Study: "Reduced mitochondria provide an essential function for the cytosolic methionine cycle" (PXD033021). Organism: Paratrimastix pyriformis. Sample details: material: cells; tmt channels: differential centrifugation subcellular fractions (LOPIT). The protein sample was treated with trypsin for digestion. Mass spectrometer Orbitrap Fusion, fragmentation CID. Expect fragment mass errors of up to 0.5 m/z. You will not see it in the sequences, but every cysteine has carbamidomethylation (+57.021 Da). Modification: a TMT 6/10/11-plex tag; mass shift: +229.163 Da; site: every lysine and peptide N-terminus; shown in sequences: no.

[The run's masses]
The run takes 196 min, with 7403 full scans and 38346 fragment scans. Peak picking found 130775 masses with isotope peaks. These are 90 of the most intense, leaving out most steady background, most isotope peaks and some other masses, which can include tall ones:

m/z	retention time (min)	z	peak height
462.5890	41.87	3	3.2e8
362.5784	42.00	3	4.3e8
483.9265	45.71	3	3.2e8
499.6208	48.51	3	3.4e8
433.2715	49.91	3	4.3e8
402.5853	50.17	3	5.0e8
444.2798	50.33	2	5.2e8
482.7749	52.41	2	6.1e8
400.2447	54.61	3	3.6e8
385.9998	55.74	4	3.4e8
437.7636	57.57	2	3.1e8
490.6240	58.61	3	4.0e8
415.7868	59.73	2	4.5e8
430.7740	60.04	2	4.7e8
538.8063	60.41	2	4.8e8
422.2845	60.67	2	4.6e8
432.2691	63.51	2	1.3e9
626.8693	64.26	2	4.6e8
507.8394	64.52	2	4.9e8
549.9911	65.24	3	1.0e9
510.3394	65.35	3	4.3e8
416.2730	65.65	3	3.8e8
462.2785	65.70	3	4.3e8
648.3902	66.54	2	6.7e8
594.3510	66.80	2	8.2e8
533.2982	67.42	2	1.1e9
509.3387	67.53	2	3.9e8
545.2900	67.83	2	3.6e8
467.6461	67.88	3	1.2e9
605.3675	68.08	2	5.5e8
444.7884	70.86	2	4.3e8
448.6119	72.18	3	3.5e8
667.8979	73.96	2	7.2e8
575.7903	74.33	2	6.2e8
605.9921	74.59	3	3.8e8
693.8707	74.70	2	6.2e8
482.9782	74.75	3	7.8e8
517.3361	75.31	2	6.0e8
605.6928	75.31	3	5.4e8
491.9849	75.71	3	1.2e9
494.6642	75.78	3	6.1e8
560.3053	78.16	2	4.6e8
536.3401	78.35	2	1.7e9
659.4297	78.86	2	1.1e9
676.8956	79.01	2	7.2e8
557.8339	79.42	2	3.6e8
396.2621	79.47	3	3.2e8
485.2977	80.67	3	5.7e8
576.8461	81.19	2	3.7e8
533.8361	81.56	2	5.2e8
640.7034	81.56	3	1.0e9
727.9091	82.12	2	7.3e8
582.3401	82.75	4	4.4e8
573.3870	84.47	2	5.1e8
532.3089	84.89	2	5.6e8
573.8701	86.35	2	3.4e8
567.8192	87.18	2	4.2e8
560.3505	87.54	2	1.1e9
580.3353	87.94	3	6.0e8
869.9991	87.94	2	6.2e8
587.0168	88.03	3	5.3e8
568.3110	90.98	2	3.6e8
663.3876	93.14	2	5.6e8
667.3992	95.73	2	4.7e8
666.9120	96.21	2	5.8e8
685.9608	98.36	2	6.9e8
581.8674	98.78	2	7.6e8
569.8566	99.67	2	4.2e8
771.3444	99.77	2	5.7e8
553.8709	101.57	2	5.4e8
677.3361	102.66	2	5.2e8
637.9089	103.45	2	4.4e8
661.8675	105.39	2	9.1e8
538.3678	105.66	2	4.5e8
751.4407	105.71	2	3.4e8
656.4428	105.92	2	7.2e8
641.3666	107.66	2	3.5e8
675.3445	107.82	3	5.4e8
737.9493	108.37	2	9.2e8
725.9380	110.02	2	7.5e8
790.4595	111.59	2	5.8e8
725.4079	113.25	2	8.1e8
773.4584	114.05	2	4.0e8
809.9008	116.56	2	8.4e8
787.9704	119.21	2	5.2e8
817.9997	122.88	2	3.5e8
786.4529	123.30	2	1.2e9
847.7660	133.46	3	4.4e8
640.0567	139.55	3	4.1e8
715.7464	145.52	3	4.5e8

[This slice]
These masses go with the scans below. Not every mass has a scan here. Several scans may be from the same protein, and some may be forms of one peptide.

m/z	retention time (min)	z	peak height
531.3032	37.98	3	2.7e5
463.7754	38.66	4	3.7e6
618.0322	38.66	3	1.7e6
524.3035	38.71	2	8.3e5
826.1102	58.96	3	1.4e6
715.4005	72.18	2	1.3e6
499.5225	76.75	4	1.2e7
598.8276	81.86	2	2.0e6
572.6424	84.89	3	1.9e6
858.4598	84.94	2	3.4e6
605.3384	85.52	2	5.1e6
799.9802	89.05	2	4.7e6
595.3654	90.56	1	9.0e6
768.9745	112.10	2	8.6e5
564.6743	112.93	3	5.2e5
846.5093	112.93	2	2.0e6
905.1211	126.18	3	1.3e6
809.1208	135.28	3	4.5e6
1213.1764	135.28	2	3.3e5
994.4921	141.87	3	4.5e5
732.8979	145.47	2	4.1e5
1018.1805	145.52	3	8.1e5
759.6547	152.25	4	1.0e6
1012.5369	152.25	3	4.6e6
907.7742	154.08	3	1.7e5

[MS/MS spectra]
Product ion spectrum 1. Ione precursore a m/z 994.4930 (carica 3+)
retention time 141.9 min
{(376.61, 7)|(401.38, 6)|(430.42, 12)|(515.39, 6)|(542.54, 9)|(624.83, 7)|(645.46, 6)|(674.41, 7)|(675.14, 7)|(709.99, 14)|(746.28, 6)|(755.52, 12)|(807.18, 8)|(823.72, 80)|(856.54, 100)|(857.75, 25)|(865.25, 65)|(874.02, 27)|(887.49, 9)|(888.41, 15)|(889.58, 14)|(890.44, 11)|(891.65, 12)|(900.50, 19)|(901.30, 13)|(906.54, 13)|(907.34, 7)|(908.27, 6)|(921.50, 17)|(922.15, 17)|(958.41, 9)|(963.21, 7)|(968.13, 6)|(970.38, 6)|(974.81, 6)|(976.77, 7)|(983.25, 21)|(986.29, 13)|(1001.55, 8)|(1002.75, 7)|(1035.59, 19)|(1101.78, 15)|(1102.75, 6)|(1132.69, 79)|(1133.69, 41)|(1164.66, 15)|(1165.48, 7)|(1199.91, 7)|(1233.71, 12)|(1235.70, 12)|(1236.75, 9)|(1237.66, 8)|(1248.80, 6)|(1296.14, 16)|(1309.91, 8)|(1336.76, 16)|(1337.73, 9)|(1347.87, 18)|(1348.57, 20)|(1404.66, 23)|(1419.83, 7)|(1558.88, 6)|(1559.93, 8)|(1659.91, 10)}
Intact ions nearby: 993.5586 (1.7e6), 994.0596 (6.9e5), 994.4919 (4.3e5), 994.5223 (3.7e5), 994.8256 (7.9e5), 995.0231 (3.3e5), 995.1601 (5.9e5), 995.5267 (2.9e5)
Match: SEEPTNTLFVANLTAEECTDEILR
Probability: 90%
From: methionine--tRNA ligase (PAPYR_783, A0ABQ8UUG6)
Peak annotations: {"823.72": "b13++", "865.25": "b14-H2O++", "874.02": "b14++", "1404.66": "b23++", "1035.59": "y8", "1347.87": "b10", "1336.76": "y11", "1101.78": "b8", "1164.66": "y9", "709.99": "b11++", "906.54": "y7", "755.52": "b5-H2O", "1235.70": "y10", "887.49": "b6", "1337.73": "y11 isotope", "1236.75": "y10 isotope", "907.34": "y7 isotope", "1165.48": "y9 isotope", "645.46": "y5", "1102.75": "b8 isotope", "401.38": "y3", "1248.80": "b9"}

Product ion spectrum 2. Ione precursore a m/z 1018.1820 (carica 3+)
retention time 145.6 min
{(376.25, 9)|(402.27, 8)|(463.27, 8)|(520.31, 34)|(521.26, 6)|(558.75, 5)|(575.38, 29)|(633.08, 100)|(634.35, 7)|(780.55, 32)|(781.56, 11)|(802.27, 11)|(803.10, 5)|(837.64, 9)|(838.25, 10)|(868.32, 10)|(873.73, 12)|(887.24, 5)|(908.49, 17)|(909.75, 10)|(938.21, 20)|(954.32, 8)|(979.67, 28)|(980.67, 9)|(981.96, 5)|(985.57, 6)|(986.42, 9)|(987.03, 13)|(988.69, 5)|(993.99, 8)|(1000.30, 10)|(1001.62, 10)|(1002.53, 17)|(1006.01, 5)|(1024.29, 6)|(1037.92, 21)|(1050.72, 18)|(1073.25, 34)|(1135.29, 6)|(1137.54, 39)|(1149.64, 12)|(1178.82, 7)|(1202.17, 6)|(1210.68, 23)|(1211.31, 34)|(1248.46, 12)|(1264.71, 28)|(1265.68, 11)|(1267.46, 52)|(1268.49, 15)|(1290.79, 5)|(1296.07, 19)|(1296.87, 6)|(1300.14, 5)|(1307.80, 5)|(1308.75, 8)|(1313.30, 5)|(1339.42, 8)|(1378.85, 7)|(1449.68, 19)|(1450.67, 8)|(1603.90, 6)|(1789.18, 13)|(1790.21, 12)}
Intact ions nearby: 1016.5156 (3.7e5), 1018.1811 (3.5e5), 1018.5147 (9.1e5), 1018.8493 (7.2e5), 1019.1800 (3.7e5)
Match: GDRPSEYDDPIEAAEQAAQFIGSK
Probability: 99%
From: Cap-specific mRNA (nucleoside-2'-O-)-methyltransferase 1 (PAPYR_2404, A0ABQ8UQB3)
Peak annotations: {"633.08": "b9++", "1267.46": "b21++", "1073.25": "b18++", "520.31": "y3", "780.55": "y5", "575.38": "b8++", "979.67": "y7", "1264.71": "b9", "1210.68": "b20++", "1037.92": "b17++", "938.21": "b15++", "1449.68": "y12", "1296.07": "b22++", "1050.72": "y8", "908.49": "y6", "1789.18": "y15", "873.73": "b14++", "1248.46": "y21++", "1790.21": "y15 isotope", "1149.64": "b8", "802.27": "b12++", "781.56": "y5 isotope", "1265.68": "b9 isotope", "376.25": "y1", "837.64": "y14-H2O++ or b13++", "980.67": "y7 isotope", "1450.67": "y12 isotope", "463.27": "y2", "402.27": "b2", "1339.42": "b23++", "1178.82": "y9", "1378.85": "y11", "1603.90": "b12", "521.26": "y3 isotope", "1307.80": "y10", "1290.79": "y10-NH3"}

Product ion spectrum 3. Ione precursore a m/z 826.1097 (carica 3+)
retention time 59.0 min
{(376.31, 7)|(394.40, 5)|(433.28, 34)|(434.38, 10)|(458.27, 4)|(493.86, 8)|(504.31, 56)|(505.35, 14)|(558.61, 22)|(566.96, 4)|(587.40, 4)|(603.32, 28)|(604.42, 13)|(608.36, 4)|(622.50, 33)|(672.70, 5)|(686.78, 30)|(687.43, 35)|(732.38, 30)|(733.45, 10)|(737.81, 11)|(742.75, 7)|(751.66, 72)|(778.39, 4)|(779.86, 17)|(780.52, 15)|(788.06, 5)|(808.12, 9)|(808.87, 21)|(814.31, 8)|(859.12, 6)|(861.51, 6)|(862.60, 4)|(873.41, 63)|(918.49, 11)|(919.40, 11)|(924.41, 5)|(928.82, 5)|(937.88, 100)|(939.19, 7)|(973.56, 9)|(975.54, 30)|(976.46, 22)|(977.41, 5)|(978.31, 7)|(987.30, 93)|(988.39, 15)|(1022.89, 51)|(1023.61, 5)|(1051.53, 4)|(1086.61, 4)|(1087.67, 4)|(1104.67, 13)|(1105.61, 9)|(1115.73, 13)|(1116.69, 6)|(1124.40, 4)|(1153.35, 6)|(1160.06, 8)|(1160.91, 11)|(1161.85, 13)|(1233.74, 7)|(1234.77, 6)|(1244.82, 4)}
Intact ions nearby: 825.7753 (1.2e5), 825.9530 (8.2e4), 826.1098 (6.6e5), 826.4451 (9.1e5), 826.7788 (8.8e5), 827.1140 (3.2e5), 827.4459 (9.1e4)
Match: KAEQAEQEEGGEEVAGK
Probability: 99%
From: Set2 Rpb1 interacting domain-containing protein (PAPYR_2889, A0ABQ8UQE8)
Peak annotations: {"937.88": "b13++", "987.30": "b14++", "751.66": "b9++", "873.41": "b12++", "504.31": "y3", "1022.89": "b15++", "433.28": "y2", "622.50": "b7++", "732.38": "y5", "975.54": "y8", "686.78": "b8++", "603.32": "y4", "976.46": "y8 isotope", "558.61": "b6++", "808.87": "b11++", "779.86": "b10++", "505.35": "y3 isotope", "1115.73": "b6", "1104.67": "y9", "604.42": "y4 isotope", "918.49": "y7", "434.38": "y2 isotope", "733.45": "y5 isotope", "1105.61": "y9 isotope", "493.86": "b5++", "1233.74": "y10", "376.31": "y1", "1116.69": "b6 isotope", "1234.77": "y10 isotope", "861.51": "y6", "394.40": "b3++", "608.36": "y10-H2O++", "587.40": "b1", "862.60": "y6 isotope", "458.27": "b4++"}

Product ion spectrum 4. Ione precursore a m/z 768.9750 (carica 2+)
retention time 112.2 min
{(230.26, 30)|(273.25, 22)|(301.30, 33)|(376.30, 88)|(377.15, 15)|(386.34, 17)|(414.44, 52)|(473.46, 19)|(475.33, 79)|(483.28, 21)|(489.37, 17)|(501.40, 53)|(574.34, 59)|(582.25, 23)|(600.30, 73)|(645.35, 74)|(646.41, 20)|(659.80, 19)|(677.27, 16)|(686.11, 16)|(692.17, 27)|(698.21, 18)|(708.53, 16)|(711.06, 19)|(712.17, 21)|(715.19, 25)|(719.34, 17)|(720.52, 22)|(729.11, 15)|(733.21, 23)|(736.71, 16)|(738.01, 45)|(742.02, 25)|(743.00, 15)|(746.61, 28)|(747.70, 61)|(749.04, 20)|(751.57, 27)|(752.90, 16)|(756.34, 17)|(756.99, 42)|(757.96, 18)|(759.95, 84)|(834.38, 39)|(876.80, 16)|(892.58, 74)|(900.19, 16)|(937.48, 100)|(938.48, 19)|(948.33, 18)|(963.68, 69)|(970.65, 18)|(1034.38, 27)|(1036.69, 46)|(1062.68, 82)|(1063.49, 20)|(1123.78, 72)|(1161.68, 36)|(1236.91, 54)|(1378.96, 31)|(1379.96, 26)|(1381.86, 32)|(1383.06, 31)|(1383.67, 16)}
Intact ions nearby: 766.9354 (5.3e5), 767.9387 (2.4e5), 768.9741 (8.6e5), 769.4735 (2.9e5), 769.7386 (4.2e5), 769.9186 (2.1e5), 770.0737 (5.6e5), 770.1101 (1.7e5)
Match: ALSVYEAVVK
Probability: 99%
From: F-box domain-containing protein (PAPYR_3496, A0ABQ8UMQ5)
Peak annotations: {"937.48": "y6", "376.30": "y1", "759.95": "p-H2O++", "1062.68": "b8", "475.33": "y2", "892.58": "b6", "645.35": "y4", "600.30": "b4", "1123.78": "y8", "963.68": "b7", "574.34": "y3", "1236.91": "y9", "501.40": "b3", "414.44": "b2", "1036.69": "y7", "1161.68": "b9", "301.30": "b1", "582.25": "b4-H2O", "273.25": "a1", "483.28": "b3-H2O", "1063.49": "b8 isotope", "646.41": "y4 isotope", "938.48": "y6 isotope", "473.46": "a3", "386.34": "a2", "377.15": "y1 isotope"}

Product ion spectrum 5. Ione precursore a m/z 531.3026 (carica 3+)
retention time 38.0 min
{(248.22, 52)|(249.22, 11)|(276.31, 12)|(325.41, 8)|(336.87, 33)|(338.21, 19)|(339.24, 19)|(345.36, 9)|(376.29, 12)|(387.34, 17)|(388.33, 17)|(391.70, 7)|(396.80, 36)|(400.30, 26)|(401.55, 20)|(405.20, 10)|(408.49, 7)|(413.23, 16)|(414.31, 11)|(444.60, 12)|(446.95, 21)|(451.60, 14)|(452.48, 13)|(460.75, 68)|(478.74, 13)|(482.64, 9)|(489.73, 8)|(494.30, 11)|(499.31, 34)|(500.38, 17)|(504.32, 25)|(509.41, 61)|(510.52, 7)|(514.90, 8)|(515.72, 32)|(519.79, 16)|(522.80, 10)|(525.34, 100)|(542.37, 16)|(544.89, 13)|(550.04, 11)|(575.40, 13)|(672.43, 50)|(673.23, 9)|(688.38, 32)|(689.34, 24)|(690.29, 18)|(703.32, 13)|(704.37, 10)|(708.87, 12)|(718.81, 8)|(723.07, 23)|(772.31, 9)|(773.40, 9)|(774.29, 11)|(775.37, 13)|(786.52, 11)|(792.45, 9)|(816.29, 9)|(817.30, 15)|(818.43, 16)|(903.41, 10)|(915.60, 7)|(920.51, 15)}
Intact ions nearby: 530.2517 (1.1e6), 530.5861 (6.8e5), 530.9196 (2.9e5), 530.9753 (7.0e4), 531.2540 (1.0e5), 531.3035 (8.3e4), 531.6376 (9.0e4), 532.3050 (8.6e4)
Match: AAHPADQPAGAK
Probability: 99%
From: Set2 Rpb1 interacting domain-containing protein (PAPYR_2889, A0ABQ8UQE8)
Peak annotations: {"525.34": "p-H2O+++", "460.75": "b7++", "509.41": "b8++ or b3", "672.43": "y5", "396.80": "b6++", "336.87": "y5++", "504.32": "y3", "339.24": "b5++", "542.37": "y9++", "920.51": "b7", "575.40": "y4", "544.89": "b9++", "376.29": "y1", "792.45": "b6", "915.60": "y7", "391.70": "y6-H2O++"}

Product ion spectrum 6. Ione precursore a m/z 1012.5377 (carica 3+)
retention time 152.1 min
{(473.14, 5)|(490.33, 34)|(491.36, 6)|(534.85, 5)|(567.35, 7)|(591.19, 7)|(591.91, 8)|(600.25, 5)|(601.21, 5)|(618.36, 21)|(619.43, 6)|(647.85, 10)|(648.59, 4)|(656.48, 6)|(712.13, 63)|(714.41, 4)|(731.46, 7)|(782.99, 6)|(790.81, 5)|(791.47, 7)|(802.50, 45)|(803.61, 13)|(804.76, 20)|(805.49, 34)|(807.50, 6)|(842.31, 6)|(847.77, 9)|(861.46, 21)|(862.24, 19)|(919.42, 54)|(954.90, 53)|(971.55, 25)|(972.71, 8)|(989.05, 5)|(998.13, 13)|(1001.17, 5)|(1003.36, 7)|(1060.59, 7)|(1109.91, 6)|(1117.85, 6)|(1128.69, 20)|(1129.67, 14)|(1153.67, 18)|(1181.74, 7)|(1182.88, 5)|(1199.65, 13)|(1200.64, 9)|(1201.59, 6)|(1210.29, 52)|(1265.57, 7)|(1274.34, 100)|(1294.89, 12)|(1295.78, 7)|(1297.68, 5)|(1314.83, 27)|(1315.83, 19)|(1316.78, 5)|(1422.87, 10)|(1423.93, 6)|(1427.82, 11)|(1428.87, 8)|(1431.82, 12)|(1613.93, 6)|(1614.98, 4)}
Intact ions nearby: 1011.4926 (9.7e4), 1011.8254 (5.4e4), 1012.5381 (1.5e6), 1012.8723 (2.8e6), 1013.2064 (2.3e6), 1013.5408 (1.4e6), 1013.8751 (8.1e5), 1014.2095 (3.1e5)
Match: LSHFQEPLLQWIDANPDAIQPAFR
Probability: 99%
From: methionine--tRNA ligase (PAPYR_783, A0ABQ8UUG6)
Peak annotations: {"712.13": "b10++", "919.42": "b13++", "954.90": "b14++", "802.50": "y7", "490.33": "y4", "1314.83": "y12", "971.55": "b6", "618.36": "y5", "861.46": "b12++", "1128.69": "y10", "1315.83": "y12 isotope", "1129.67": "y10 isotope", "803.61": "y7 isotope", "1199.65": "y11", "1294.89": "b9 or y22-H2O++", "1427.82": "y13", "647.85": "b9++", "1422.87": "b10", "1200.64": "y11 isotope", "1428.87": "y13 isotope", "972.71": "b6 isotope", "567.35": "b3", "1181.74": "b8", "731.46": "y6", "491.36": "y4 isotope", "807.50": "y14++", "619.43": "y5 isotope", "1423.93": "b10 isotope", "1613.93": "y14", "1117.85": "b17++", "1297.68": "y12-NH3", "534.85": "b7++", "1182.88": "b8 isotope", "1614.98": "y14 isotope"}

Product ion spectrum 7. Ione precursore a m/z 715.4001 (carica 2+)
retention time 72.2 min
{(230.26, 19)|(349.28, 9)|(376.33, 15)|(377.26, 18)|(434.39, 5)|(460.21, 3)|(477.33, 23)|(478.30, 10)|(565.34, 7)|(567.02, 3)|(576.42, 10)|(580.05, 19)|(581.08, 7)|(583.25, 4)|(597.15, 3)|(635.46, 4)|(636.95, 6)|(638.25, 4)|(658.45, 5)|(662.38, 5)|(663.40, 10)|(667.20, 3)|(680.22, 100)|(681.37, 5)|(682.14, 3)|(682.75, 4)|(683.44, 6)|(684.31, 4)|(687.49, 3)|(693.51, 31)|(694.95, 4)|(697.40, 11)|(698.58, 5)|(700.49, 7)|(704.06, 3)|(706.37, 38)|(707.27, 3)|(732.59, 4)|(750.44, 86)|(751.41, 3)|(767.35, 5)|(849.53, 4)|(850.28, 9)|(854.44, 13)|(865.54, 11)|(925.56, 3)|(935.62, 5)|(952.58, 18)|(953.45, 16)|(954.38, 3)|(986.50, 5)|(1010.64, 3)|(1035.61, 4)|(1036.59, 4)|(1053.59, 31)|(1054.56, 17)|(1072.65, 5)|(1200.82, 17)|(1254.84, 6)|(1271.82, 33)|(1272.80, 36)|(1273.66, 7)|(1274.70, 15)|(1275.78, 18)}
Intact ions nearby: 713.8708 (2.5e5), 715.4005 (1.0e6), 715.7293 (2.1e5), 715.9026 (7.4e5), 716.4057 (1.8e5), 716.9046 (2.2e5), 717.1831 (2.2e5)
Match: FTSDSSVTK
Probability: 99%
From: Exoskeleton protein RP43 (PAPYR_3581, A0ABQ8UP16)
Peak annotations: {"680.22": "b4", "750.44": "y5", "706.37": "p-H2O++", "1053.59": "y8", "477.33": "y2", "377.26": "b1", "952.58": "y7", "1054.56": "b8", "376.33": "y1", "854.44": "b6", "865.54": "y6", "576.42": "y3", "478.30": "b2", "663.40": "y4", "349.28": "a1", "565.34": "b3", "767.35": "b5", "681.37": "b4 isotope", "662.38": "b4-H2O", "732.59": "y5-H2O", "1035.61": "y8-H2O", "925.56": "a7", "751.41": "y5 isotope", "460.21": "b2-H2O"}

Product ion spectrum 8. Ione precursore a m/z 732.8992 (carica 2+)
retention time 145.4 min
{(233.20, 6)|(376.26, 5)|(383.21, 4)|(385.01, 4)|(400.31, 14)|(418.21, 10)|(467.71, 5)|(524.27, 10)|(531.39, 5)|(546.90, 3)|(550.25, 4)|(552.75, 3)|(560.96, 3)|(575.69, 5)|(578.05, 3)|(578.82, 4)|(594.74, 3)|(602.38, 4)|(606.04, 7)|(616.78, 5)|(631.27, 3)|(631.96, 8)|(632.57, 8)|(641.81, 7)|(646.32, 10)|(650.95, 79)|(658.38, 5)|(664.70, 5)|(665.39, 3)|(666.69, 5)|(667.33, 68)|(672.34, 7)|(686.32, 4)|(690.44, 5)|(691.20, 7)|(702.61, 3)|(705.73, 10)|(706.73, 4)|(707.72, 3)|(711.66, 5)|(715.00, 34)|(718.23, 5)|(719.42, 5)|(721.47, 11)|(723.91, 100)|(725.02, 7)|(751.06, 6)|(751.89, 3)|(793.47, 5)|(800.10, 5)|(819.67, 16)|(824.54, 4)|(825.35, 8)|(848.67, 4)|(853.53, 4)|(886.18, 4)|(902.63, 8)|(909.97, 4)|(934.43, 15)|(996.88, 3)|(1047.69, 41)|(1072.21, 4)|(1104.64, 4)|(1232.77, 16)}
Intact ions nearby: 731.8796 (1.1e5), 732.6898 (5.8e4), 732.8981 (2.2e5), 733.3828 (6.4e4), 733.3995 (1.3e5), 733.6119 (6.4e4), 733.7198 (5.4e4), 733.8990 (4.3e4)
Match: SLGNAFDIGQTL
Probability: 99%
From: methionine--tRNA ligase (PAPYR_783, A0ABQ8UUG6)
Peak annotations: {"723.91": "p-H2O++", "1047.69": "b8", "819.67": "b6", "1232.77": "b10", "934.43": "b7", "400.31": "y4-H2O", "418.21": "y4", "646.32": "y6", "672.34": "b5", "233.20": "y2", "531.39": "y5", "793.47": "y7", "1104.64": "b9"}

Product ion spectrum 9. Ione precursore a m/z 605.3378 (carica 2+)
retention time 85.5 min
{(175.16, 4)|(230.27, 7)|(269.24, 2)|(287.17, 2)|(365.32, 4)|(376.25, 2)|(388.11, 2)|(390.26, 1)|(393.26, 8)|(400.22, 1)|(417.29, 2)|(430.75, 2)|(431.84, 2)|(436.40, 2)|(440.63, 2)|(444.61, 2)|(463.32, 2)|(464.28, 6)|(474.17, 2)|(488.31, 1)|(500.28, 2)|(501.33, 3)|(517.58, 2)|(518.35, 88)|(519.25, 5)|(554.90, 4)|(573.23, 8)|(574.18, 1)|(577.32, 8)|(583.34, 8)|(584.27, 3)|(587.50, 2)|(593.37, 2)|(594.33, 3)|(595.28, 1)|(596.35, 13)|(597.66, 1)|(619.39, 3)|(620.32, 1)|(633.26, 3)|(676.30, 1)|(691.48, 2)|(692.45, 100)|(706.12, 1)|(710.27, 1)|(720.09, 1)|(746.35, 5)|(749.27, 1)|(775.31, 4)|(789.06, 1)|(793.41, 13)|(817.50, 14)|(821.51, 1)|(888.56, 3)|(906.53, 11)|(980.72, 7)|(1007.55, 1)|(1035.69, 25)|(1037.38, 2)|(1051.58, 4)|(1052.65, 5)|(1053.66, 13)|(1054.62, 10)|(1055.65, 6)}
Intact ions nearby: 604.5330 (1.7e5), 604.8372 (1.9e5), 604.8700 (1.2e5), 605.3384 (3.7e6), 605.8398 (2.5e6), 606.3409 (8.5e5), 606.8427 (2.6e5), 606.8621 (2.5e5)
Match: YALDTLER
Probability: 99%
From: mitogen-activated protein kinase kinase (PAPYR_6804, A0ABQ8ULM3)
Peak annotations: {"692.45": "b4", "518.35": "y4", "1035.69": "b7", "817.50": "y7", "793.41": "b5", "596.35": "p-H2O++", "906.53": "b6", "393.26": "b1", "577.32": "b3", "464.28": "b2", "519.25": "y4 isotope", "746.35": "y6", "175.16": "y1", "365.32": "a1", "888.56": "b6-H2O", "633.26": "y5", "501.33": "y4-NH3", "417.29": "y3", "287.17": "y2-NH3"}

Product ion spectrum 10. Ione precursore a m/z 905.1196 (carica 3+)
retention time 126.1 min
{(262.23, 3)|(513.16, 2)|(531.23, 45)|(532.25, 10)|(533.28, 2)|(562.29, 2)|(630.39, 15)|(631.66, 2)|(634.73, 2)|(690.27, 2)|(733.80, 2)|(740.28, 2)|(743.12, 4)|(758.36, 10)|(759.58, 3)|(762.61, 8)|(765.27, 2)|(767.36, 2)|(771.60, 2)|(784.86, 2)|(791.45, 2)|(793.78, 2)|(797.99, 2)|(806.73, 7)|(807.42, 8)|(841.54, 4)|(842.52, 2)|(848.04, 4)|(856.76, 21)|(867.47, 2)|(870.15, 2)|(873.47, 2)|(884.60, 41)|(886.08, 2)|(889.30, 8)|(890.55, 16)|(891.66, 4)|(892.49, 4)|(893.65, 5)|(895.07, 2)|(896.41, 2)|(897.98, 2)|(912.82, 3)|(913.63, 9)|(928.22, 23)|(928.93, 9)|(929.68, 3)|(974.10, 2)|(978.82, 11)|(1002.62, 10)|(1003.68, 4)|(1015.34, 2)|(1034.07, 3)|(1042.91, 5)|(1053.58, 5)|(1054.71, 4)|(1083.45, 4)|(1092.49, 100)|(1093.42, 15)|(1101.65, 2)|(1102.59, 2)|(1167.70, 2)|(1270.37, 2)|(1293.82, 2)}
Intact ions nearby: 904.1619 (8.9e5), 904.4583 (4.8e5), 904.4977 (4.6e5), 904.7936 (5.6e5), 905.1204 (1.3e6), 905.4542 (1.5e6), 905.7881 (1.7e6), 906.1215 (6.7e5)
Match: NFAGATVYNTDTGAVLMQVPGDSR
Probability: 99%
From: Eukaryotic translation initiation factor 2A (PAPYR_1097, A0ABQ8UXZ4)
Peak annotations: {"1092.49": "b19++", "531.23": "y5", "856.76": "b15++", "890.55": "b7", "630.39": "y6", "978.82": "b17++", "758.36": "y7", "1002.62": "y9", "532.25": "y5 isotope", "762.61": "b13-H2O++", "889.30": "y8", "1053.58": "b8", "891.66": "b7 isotope", "1003.68": "y9 isotope", "743.12": "b12++", "1054.71": "b8 isotope", "262.23": "y2", "797.99": "b14-H2O++", "562.29": "b3", "791.45": "b6", "873.47": "b7-NH3", "690.27": "b5"}

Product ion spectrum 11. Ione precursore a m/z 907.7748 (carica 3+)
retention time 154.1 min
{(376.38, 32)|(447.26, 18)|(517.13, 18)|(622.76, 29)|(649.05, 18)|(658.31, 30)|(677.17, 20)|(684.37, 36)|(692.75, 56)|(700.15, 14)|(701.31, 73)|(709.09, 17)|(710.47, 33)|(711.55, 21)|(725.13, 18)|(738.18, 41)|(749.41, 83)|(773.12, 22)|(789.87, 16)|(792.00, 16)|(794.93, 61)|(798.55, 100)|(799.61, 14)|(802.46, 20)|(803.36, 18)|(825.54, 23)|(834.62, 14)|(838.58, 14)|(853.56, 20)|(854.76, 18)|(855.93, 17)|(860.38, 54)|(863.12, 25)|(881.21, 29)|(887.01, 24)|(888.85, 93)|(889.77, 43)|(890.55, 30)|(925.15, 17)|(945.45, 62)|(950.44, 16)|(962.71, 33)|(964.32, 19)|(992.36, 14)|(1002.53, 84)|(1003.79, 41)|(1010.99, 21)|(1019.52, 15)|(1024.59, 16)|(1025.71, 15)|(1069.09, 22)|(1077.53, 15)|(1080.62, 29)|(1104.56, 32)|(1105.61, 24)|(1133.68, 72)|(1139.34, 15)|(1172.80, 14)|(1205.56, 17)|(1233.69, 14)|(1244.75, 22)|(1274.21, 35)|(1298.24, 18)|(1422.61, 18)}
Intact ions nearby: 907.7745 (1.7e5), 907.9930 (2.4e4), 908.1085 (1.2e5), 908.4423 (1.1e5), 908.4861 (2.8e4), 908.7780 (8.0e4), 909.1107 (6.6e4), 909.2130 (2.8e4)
Match: GPADMPPEGYACLMGFNPVELAR
Probability: 90%
From: Glucokinase regulatory protein (PAPYR_9112, A0ABQ8UCW1)
Peak annotations: {"798.55": "y7", "888.85": "b15++", "1002.53": "y9", "701.31": "b5", "1133.68": "y10", "945.45": "y8", "794.93": "b13++", "860.38": "b14++", "738.18": "b12++", "684.37": "y6", "1274.21": "b22++", "962.71": "y17++ or b16++", "658.31": "b11++", "1244.75": "b10", "1024.59": "b8", "1019.52": "b17++", "799.61": "y7 isotope"}

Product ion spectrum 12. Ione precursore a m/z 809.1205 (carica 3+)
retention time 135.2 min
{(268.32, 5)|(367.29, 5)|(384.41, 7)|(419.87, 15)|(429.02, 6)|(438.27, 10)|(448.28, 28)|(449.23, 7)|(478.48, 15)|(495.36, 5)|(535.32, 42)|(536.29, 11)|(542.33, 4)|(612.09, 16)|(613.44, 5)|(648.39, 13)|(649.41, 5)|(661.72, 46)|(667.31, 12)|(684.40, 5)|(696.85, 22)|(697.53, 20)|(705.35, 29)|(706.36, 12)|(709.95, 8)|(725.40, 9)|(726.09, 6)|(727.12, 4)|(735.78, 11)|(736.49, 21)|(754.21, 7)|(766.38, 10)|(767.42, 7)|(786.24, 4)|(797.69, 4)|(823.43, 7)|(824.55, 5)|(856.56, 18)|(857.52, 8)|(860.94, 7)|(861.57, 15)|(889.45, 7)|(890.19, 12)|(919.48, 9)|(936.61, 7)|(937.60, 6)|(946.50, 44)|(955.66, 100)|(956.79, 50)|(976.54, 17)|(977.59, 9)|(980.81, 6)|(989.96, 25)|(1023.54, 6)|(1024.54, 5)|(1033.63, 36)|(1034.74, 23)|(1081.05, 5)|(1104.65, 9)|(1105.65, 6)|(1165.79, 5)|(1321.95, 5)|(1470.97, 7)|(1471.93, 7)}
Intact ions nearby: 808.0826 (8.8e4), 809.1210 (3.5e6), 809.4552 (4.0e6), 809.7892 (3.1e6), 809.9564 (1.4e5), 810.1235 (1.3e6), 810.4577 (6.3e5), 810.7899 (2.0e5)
Match: QLAAATAVPLGVAGGDVGLSCLR
Probability: 99%
From: F-box domain-containing protein (PAPYR_3496, A0ABQ8UMQ5)
Peak annotations: {"955.66": "b8", "956.79": "b8 isotope", "661.72": "b12++", "946.50": "b19++", "535.32": "y4", "1033.63": "y10", "705.35": "y6", "448.28": "y3", "989.96": "b20++", "696.85": "b13++", "856.56": "b7", "976.54": "y9", "612.09": "b11++", "478.48": "b8++", "648.39": "y5", "706.36": "y6 isotope", "735.78": "y15++", "536.29": "y4 isotope", "1104.65": "y11", "725.40": "b14++", "919.48": "y8", "977.59": "y9 isotope", "857.52": "b7 isotope", "754.21": "b15++", "889.45": "b18++", "449.23": "y3 isotope", "1105.65": "y11 isotope", "268.32": "y4++", "649.41": "y5 isotope", "613.44": "b4", "1321.95": "b12", "684.40": "b5", "1165.79": "b10", "542.33": "b3"}

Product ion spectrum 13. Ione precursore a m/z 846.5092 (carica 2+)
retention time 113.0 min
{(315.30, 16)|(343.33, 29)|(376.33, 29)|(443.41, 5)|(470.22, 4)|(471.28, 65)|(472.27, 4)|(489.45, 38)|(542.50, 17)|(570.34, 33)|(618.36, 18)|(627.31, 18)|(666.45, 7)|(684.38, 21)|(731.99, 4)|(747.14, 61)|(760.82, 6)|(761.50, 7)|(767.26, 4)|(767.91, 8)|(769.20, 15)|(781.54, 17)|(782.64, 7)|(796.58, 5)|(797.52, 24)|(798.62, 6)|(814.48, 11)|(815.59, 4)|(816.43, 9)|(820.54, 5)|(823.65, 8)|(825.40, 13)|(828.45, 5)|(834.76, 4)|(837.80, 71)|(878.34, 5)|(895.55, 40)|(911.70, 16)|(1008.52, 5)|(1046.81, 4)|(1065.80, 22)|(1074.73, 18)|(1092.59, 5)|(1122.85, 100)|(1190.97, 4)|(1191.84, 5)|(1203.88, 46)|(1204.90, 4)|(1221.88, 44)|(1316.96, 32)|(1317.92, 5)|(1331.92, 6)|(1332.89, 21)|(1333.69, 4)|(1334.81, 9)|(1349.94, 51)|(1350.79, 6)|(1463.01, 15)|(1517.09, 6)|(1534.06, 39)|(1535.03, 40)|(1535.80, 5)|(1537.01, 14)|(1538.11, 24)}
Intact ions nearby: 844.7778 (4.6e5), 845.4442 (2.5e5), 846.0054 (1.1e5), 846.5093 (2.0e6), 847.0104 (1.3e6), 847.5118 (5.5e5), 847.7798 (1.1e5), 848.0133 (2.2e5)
Match: IQVGGINYELK
Probability: 99%
From: Zinc finger protein (PAPYR_7974, A0ABQ8UBK3)
Peak annotations: {"1122.85": "y8", "837.80": "p-H2O++", "471.28": "b2", "1349.94": "y10", "1203.88": "b9", "1221.88": "y9", "895.55": "y5", "489.45": "y2", "570.34": "b3", "1316.96": "b10", "376.33": "y1", "343.33": "b1", "797.52": "b6", "1065.80": "y7", "1332.89": "y10-NH3", "684.38": "b5", "627.31": "b4", "618.36": "y3", "1074.73": "b8", "542.50": "a3", "781.54": "y4", "911.70": "b7", "315.30": "a1", "782.64": "y4 isotope", "666.45": "b5-H2O", "1331.92": "y10-H2O", "798.62": "b6 isotope", "1350.79": "y10 isotope", "1317.92": "b10 isotope", "1008.52": "y6", "443.41": "a2", "1204.90": "b9 isotope", "472.27": "b2 isotope", "1333.69": "y10-NH3 isotope", "1046.81": "a8"}

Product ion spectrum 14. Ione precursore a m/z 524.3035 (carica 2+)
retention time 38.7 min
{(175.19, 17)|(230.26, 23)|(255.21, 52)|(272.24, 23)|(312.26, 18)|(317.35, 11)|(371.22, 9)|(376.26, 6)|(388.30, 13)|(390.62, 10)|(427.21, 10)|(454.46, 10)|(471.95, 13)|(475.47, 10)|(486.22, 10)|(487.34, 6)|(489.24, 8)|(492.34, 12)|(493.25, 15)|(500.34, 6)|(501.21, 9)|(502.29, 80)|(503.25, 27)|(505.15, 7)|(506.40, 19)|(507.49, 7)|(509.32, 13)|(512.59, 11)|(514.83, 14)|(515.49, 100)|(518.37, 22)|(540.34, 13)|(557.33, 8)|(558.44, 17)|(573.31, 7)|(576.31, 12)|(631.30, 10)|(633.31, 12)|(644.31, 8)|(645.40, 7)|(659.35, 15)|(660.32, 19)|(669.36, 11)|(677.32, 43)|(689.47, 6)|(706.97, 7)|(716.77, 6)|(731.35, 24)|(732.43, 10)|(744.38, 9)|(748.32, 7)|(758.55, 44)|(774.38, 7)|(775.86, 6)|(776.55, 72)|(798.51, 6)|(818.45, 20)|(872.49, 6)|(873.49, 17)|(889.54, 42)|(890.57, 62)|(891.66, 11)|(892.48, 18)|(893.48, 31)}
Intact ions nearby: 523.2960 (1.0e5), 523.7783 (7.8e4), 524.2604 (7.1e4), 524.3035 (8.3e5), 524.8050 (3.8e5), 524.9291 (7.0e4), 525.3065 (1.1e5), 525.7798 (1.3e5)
Match: SASTTVPR
Probability: 99%
From: Exoskeleton protein RP43 (PAPYR_3581, A0ABQ8UP16)
Peak annotations: {"515.49": "p-H2O++", "776.55": "b6", "677.32": "b5", "731.35": "y7", "272.24": "y2", "660.32": "y6", "873.49": "b7", "175.19": "y1", "558.44": "b4-H2O", "659.35": "b5-H2O", "388.30": "b2", "576.31": "b4", "317.35": "b1", "732.43": "y7 isotope", "475.47": "b3", "371.22": "y3", "573.31": "y5"}

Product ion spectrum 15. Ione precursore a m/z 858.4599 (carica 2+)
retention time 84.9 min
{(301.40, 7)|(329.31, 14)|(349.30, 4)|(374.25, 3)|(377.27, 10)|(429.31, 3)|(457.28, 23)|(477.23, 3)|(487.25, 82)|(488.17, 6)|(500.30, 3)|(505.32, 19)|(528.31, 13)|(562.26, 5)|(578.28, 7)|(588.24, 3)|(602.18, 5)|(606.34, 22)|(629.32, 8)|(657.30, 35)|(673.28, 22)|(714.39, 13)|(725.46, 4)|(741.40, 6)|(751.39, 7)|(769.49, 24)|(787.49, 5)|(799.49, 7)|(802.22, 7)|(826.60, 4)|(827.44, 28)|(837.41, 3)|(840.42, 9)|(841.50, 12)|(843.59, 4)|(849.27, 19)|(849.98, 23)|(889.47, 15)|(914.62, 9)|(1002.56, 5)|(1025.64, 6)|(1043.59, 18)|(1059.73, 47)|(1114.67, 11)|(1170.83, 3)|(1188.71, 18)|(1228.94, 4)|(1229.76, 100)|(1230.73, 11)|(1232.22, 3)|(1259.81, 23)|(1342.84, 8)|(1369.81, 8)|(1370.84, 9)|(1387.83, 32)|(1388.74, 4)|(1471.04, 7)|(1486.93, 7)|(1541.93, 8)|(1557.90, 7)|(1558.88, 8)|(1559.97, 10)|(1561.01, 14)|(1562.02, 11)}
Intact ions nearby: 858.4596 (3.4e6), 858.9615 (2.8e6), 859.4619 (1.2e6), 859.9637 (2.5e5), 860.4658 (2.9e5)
Match: VQAEGLSEADLQAR
Probability: 99%
From: Eukaryotic translation initiation factor 2A (PAPYR_1097, A0ABQ8UXZ4)
Peak annotations: {"1229.76": "b10", "487.25": "y4", "1059.73": "y10", "657.30": "b4", "1387.83": "y13", "827.44": "b6", "457.28": "b2", "1259.81": "y12", "673.28": "y6", "849.27": "p-H2O++", "1043.59": "b8", "1188.71": "y11", "889.47": "y8", "329.31": "b1", "528.31": "b3", "714.39": "b5", "1230.73": "b10 isotope", "1114.67": "b9", "914.62": "b7", "1541.93": "b13", "1342.84": "b11", "629.32": "a4", "1369.81": "y13-H2O", "1471.04": "b12", "301.40": "a1", "799.49": "a6", "488.17": "y4 isotope", "1025.64": "b8-H2O", "1002.56": "y9", "602.18": "y5", "1388.74": "y13 isotope", "500.30": "a3", "429.31": "a2", "374.25": "y3"}

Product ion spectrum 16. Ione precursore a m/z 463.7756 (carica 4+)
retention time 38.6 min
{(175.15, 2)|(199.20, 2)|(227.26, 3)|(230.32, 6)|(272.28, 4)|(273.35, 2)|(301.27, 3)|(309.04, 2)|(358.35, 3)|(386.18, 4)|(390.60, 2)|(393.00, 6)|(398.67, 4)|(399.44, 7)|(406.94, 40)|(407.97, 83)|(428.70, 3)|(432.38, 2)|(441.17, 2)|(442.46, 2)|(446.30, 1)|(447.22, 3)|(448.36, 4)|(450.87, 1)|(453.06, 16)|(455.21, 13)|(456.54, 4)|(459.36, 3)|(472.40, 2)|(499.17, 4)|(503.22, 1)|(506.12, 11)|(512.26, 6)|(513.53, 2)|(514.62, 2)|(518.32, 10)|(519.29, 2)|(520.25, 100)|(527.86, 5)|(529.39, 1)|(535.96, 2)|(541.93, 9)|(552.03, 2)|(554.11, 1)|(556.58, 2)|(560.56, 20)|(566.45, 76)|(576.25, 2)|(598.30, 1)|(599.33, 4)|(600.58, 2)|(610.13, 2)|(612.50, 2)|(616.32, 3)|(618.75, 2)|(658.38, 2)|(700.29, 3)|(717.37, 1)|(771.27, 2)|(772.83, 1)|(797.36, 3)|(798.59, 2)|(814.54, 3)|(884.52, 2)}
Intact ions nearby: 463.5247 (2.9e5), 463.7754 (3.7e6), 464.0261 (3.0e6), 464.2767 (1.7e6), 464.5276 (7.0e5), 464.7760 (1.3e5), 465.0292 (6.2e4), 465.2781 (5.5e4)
Match: AGPKPEPTSTRPR
Probability: 99%
From: F-box domain-containing protein (PAPYR_3496, A0ABQ8UMQ5)
Peak annotations: {"520.25": "b6++", "407.97": "y7++", "406.94": "b4++", "455.21": "b3 or b5++", "518.32": "y12+++", "272.28": "y2", "358.35": "b2", "301.27": "b1", "814.54": "y7", "616.32": "y5", "472.40": "y8++"}

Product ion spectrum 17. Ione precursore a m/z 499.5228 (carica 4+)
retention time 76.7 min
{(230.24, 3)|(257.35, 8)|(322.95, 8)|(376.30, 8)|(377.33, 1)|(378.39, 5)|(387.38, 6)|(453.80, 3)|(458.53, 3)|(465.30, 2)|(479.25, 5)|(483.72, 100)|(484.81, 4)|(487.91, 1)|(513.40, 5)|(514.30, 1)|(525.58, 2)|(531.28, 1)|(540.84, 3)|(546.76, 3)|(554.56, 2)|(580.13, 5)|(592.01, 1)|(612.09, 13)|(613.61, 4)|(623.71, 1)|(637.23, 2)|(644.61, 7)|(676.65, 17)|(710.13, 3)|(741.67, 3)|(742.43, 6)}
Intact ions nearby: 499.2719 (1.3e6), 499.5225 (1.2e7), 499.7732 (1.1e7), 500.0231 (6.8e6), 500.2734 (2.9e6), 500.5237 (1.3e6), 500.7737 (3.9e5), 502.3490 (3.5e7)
Match: M[Oxidation]MELKDEMHK
Probability: 75%
Next best: MM[Oxidation]ELKDEMHK, probability 25%
Same sequence; the site is what is uncertain.
From: Uncharacterized protein (PAPYR_6968, A0ABQ8UDY3)
Peak annotations (best match): {"676.65": "b7++", "612.09": "b6++", "322.95": "y3++", "376.30": "y1", "257.35": "y2++", "644.61": "y3", "387.38": "y4++", "513.40": "y2", "554.56": "b5++", "514.30": "y2 isotope"}

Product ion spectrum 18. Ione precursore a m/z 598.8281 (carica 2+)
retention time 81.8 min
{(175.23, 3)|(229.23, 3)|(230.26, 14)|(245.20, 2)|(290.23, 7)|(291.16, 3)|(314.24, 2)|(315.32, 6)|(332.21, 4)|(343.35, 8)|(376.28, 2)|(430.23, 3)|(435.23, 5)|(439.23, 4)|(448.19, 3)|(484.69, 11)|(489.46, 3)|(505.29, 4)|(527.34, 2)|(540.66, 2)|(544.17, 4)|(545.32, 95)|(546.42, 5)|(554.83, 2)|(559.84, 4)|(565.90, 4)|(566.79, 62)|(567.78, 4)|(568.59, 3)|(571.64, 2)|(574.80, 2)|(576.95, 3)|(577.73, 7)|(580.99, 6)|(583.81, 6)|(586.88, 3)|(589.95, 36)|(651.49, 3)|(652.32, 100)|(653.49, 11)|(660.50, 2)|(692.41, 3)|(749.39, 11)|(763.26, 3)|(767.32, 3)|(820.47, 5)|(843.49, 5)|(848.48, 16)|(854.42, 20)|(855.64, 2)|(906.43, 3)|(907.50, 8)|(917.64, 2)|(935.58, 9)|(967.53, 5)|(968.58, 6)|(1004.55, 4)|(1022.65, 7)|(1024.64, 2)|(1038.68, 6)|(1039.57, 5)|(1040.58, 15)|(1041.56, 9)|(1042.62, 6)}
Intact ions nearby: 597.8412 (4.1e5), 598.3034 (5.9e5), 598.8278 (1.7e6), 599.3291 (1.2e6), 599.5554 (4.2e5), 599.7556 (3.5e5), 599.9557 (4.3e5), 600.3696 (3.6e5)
Match: ISDFGVSSR
Probability: 99%
From: mitogen-activated protein kinase kinase (PAPYR_6804, A0ABQ8ULM3)
Peak annotations: {"652.32": "y6", "545.32": "b3", "589.95": "p-H2O++", "854.42": "y8", "848.48": "b6", "749.39": "b5", "653.49": "y6 isotope", "935.58": "b7", "343.35": "b1", "907.50": "a7", "1022.65": "b8", "315.32": "a1", "820.47": "a6", "546.42": "b3 isotope", "332.21": "y3-NH3", "1004.55": "b8-H2O", "505.29": "y5", "692.41": "b4", "767.32": "y7", "175.23": "y1", "448.19": "y4", "527.34": "b3-H2O", "245.20": "y2-NH3"}

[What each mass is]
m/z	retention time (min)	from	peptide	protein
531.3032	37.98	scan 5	AAHPADQPAGAK	Set2 Rpb1 interacting domain-containing protein (A0ABQ8UQE8)
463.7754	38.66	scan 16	AGPKPEPTSTRPR	F-box domain-containing protein (A0ABQ8UMQ5)
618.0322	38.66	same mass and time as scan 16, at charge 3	AGPKPEPTSTRPR	F-box domain-containing protein (A0ABQ8UMQ5)
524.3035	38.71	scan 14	SASTTVPR	Exoskeleton protein RP43 (A0ABQ8UP16)
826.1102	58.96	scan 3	KAEQAEQEEGGEEVAGK	Set2 Rpb1 interacting domain-containing protein (A0ABQ8UQE8)
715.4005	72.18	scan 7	FTSDSSVTK	Exoskeleton protein RP43 (A0ABQ8UP16)
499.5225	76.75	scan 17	M[Oxidation]MELKDEMHK (site uncertain)	Uncharacterized protein (A0ABQ8UDY3)
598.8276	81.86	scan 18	ISDFGVSSR	mitogen-activated protein kinase kinase (A0ABQ8ULM3)
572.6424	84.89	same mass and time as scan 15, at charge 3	VQAEGLSEADLQAR	Eukaryotic translation initiation factor 2A (A0ABQ8UXZ4)
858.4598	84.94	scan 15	VQAEGLSEADLQAR	Eukaryotic translation initiation factor 2A (A0ABQ8UXZ4)
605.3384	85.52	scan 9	YALDTLER	mitogen-activated protein kinase kinase (A0ABQ8ULM3)
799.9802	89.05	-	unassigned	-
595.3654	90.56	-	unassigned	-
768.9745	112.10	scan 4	ALSVYEAVVK	F-box domain-containing protein (A0ABQ8UMQ5)
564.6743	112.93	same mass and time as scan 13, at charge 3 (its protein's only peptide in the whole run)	IQVGGINYELK	Zinc finger protein (A0ABQ8UBK3) (rests on one peptide)
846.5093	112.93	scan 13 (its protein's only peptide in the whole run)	IQVGGINYELK	Zinc finger protein (A0ABQ8UBK3) (rests on one peptide)
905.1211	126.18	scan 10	NFAGATVYNTDTGAVLMQVPGDSR	Eukaryotic translation initiation factor 2A (A0ABQ8UXZ4)
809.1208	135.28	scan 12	QLAAATAVPLGVAGGDVGLSCLR	F-box domain-containing protein (A0ABQ8UMQ5)
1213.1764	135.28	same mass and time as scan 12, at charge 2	QLAAATAVPLGVAGGDVGLSCLR	F-box domain-containing protein (A0ABQ8UMQ5)
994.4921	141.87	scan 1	SEEPTNTLFVANLTAEECTDEILR	methionine--tRNA ligase (A0ABQ8UUG6)
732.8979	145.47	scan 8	SLGNAFDIGQTL	methionine--tRNA ligase (A0ABQ8UUG6)
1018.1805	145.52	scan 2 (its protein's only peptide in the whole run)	GDRPSEYDDPIEAAEQAAQFIGSK	Cap-specific mRNA (nucleoside-2'-O-)-methyltransferase 1 (A0ABQ8UQB3) (rests on one peptide)
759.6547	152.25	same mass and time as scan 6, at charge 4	LSHFQEPLLQWIDANPDAIQPAFR	methionine--tRNA ligase (A0ABQ8UUG6)
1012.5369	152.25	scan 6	LSHFQEPLLQWIDANPDAIQPAFR	methionine--tRNA ligase (A0ABQ8UUG6)
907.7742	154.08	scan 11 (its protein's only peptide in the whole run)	GPADMPPEGYACLMGFNPVELAR	Glucokinase regulatory protein (A0ABQ8UCW1) (rests on one peptide)

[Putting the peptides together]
- Scans 1, 6 and 8: 3 peptides of methionine--tRNA ligase (PAPYR_783, A0ABQ8UUG6). These scans cover residues 114-137, 1190-1213 and 1365-1376 of its 1646 residues.
- Scans 3 and 5: 2 peptides of Set2 Rpb1 interacting domain-containing protein (PAPYR_2889, A0ABQ8UQE8). These scans cover residues 207-223 and 242-253 of its 860 residues.
- Scans 4, 12 and 16: 3 peptides of F-box domain-containing protein (PAPYR_3496, A0ABQ8UMQ5). These scans cover residues 5-17, 732-754 and 829-838 of its 845 residues.
- Scans 7 and 14: 2 peptides of Exoskeleton protein RP43 (PAPYR_3581, A0ABQ8UP16). These scans cover residues 115-123 and 2894-2901 of its 3550 residues.
- Scans 9 and 18: 2 peptides of mitogen-activated protein kinase kinase (PAPYR_6804, A0ABQ8ULM3). These scans cover residues 944-951 and 1073-1081 of its 1323 residues.
- Scans 10 and 15: 2 peptides of Eukaryotic translation initiation factor 2A (PAPYR_1097, A0ABQ8UXZ4). These scans cover residues 52-75 and 98-111 of its 790 residues.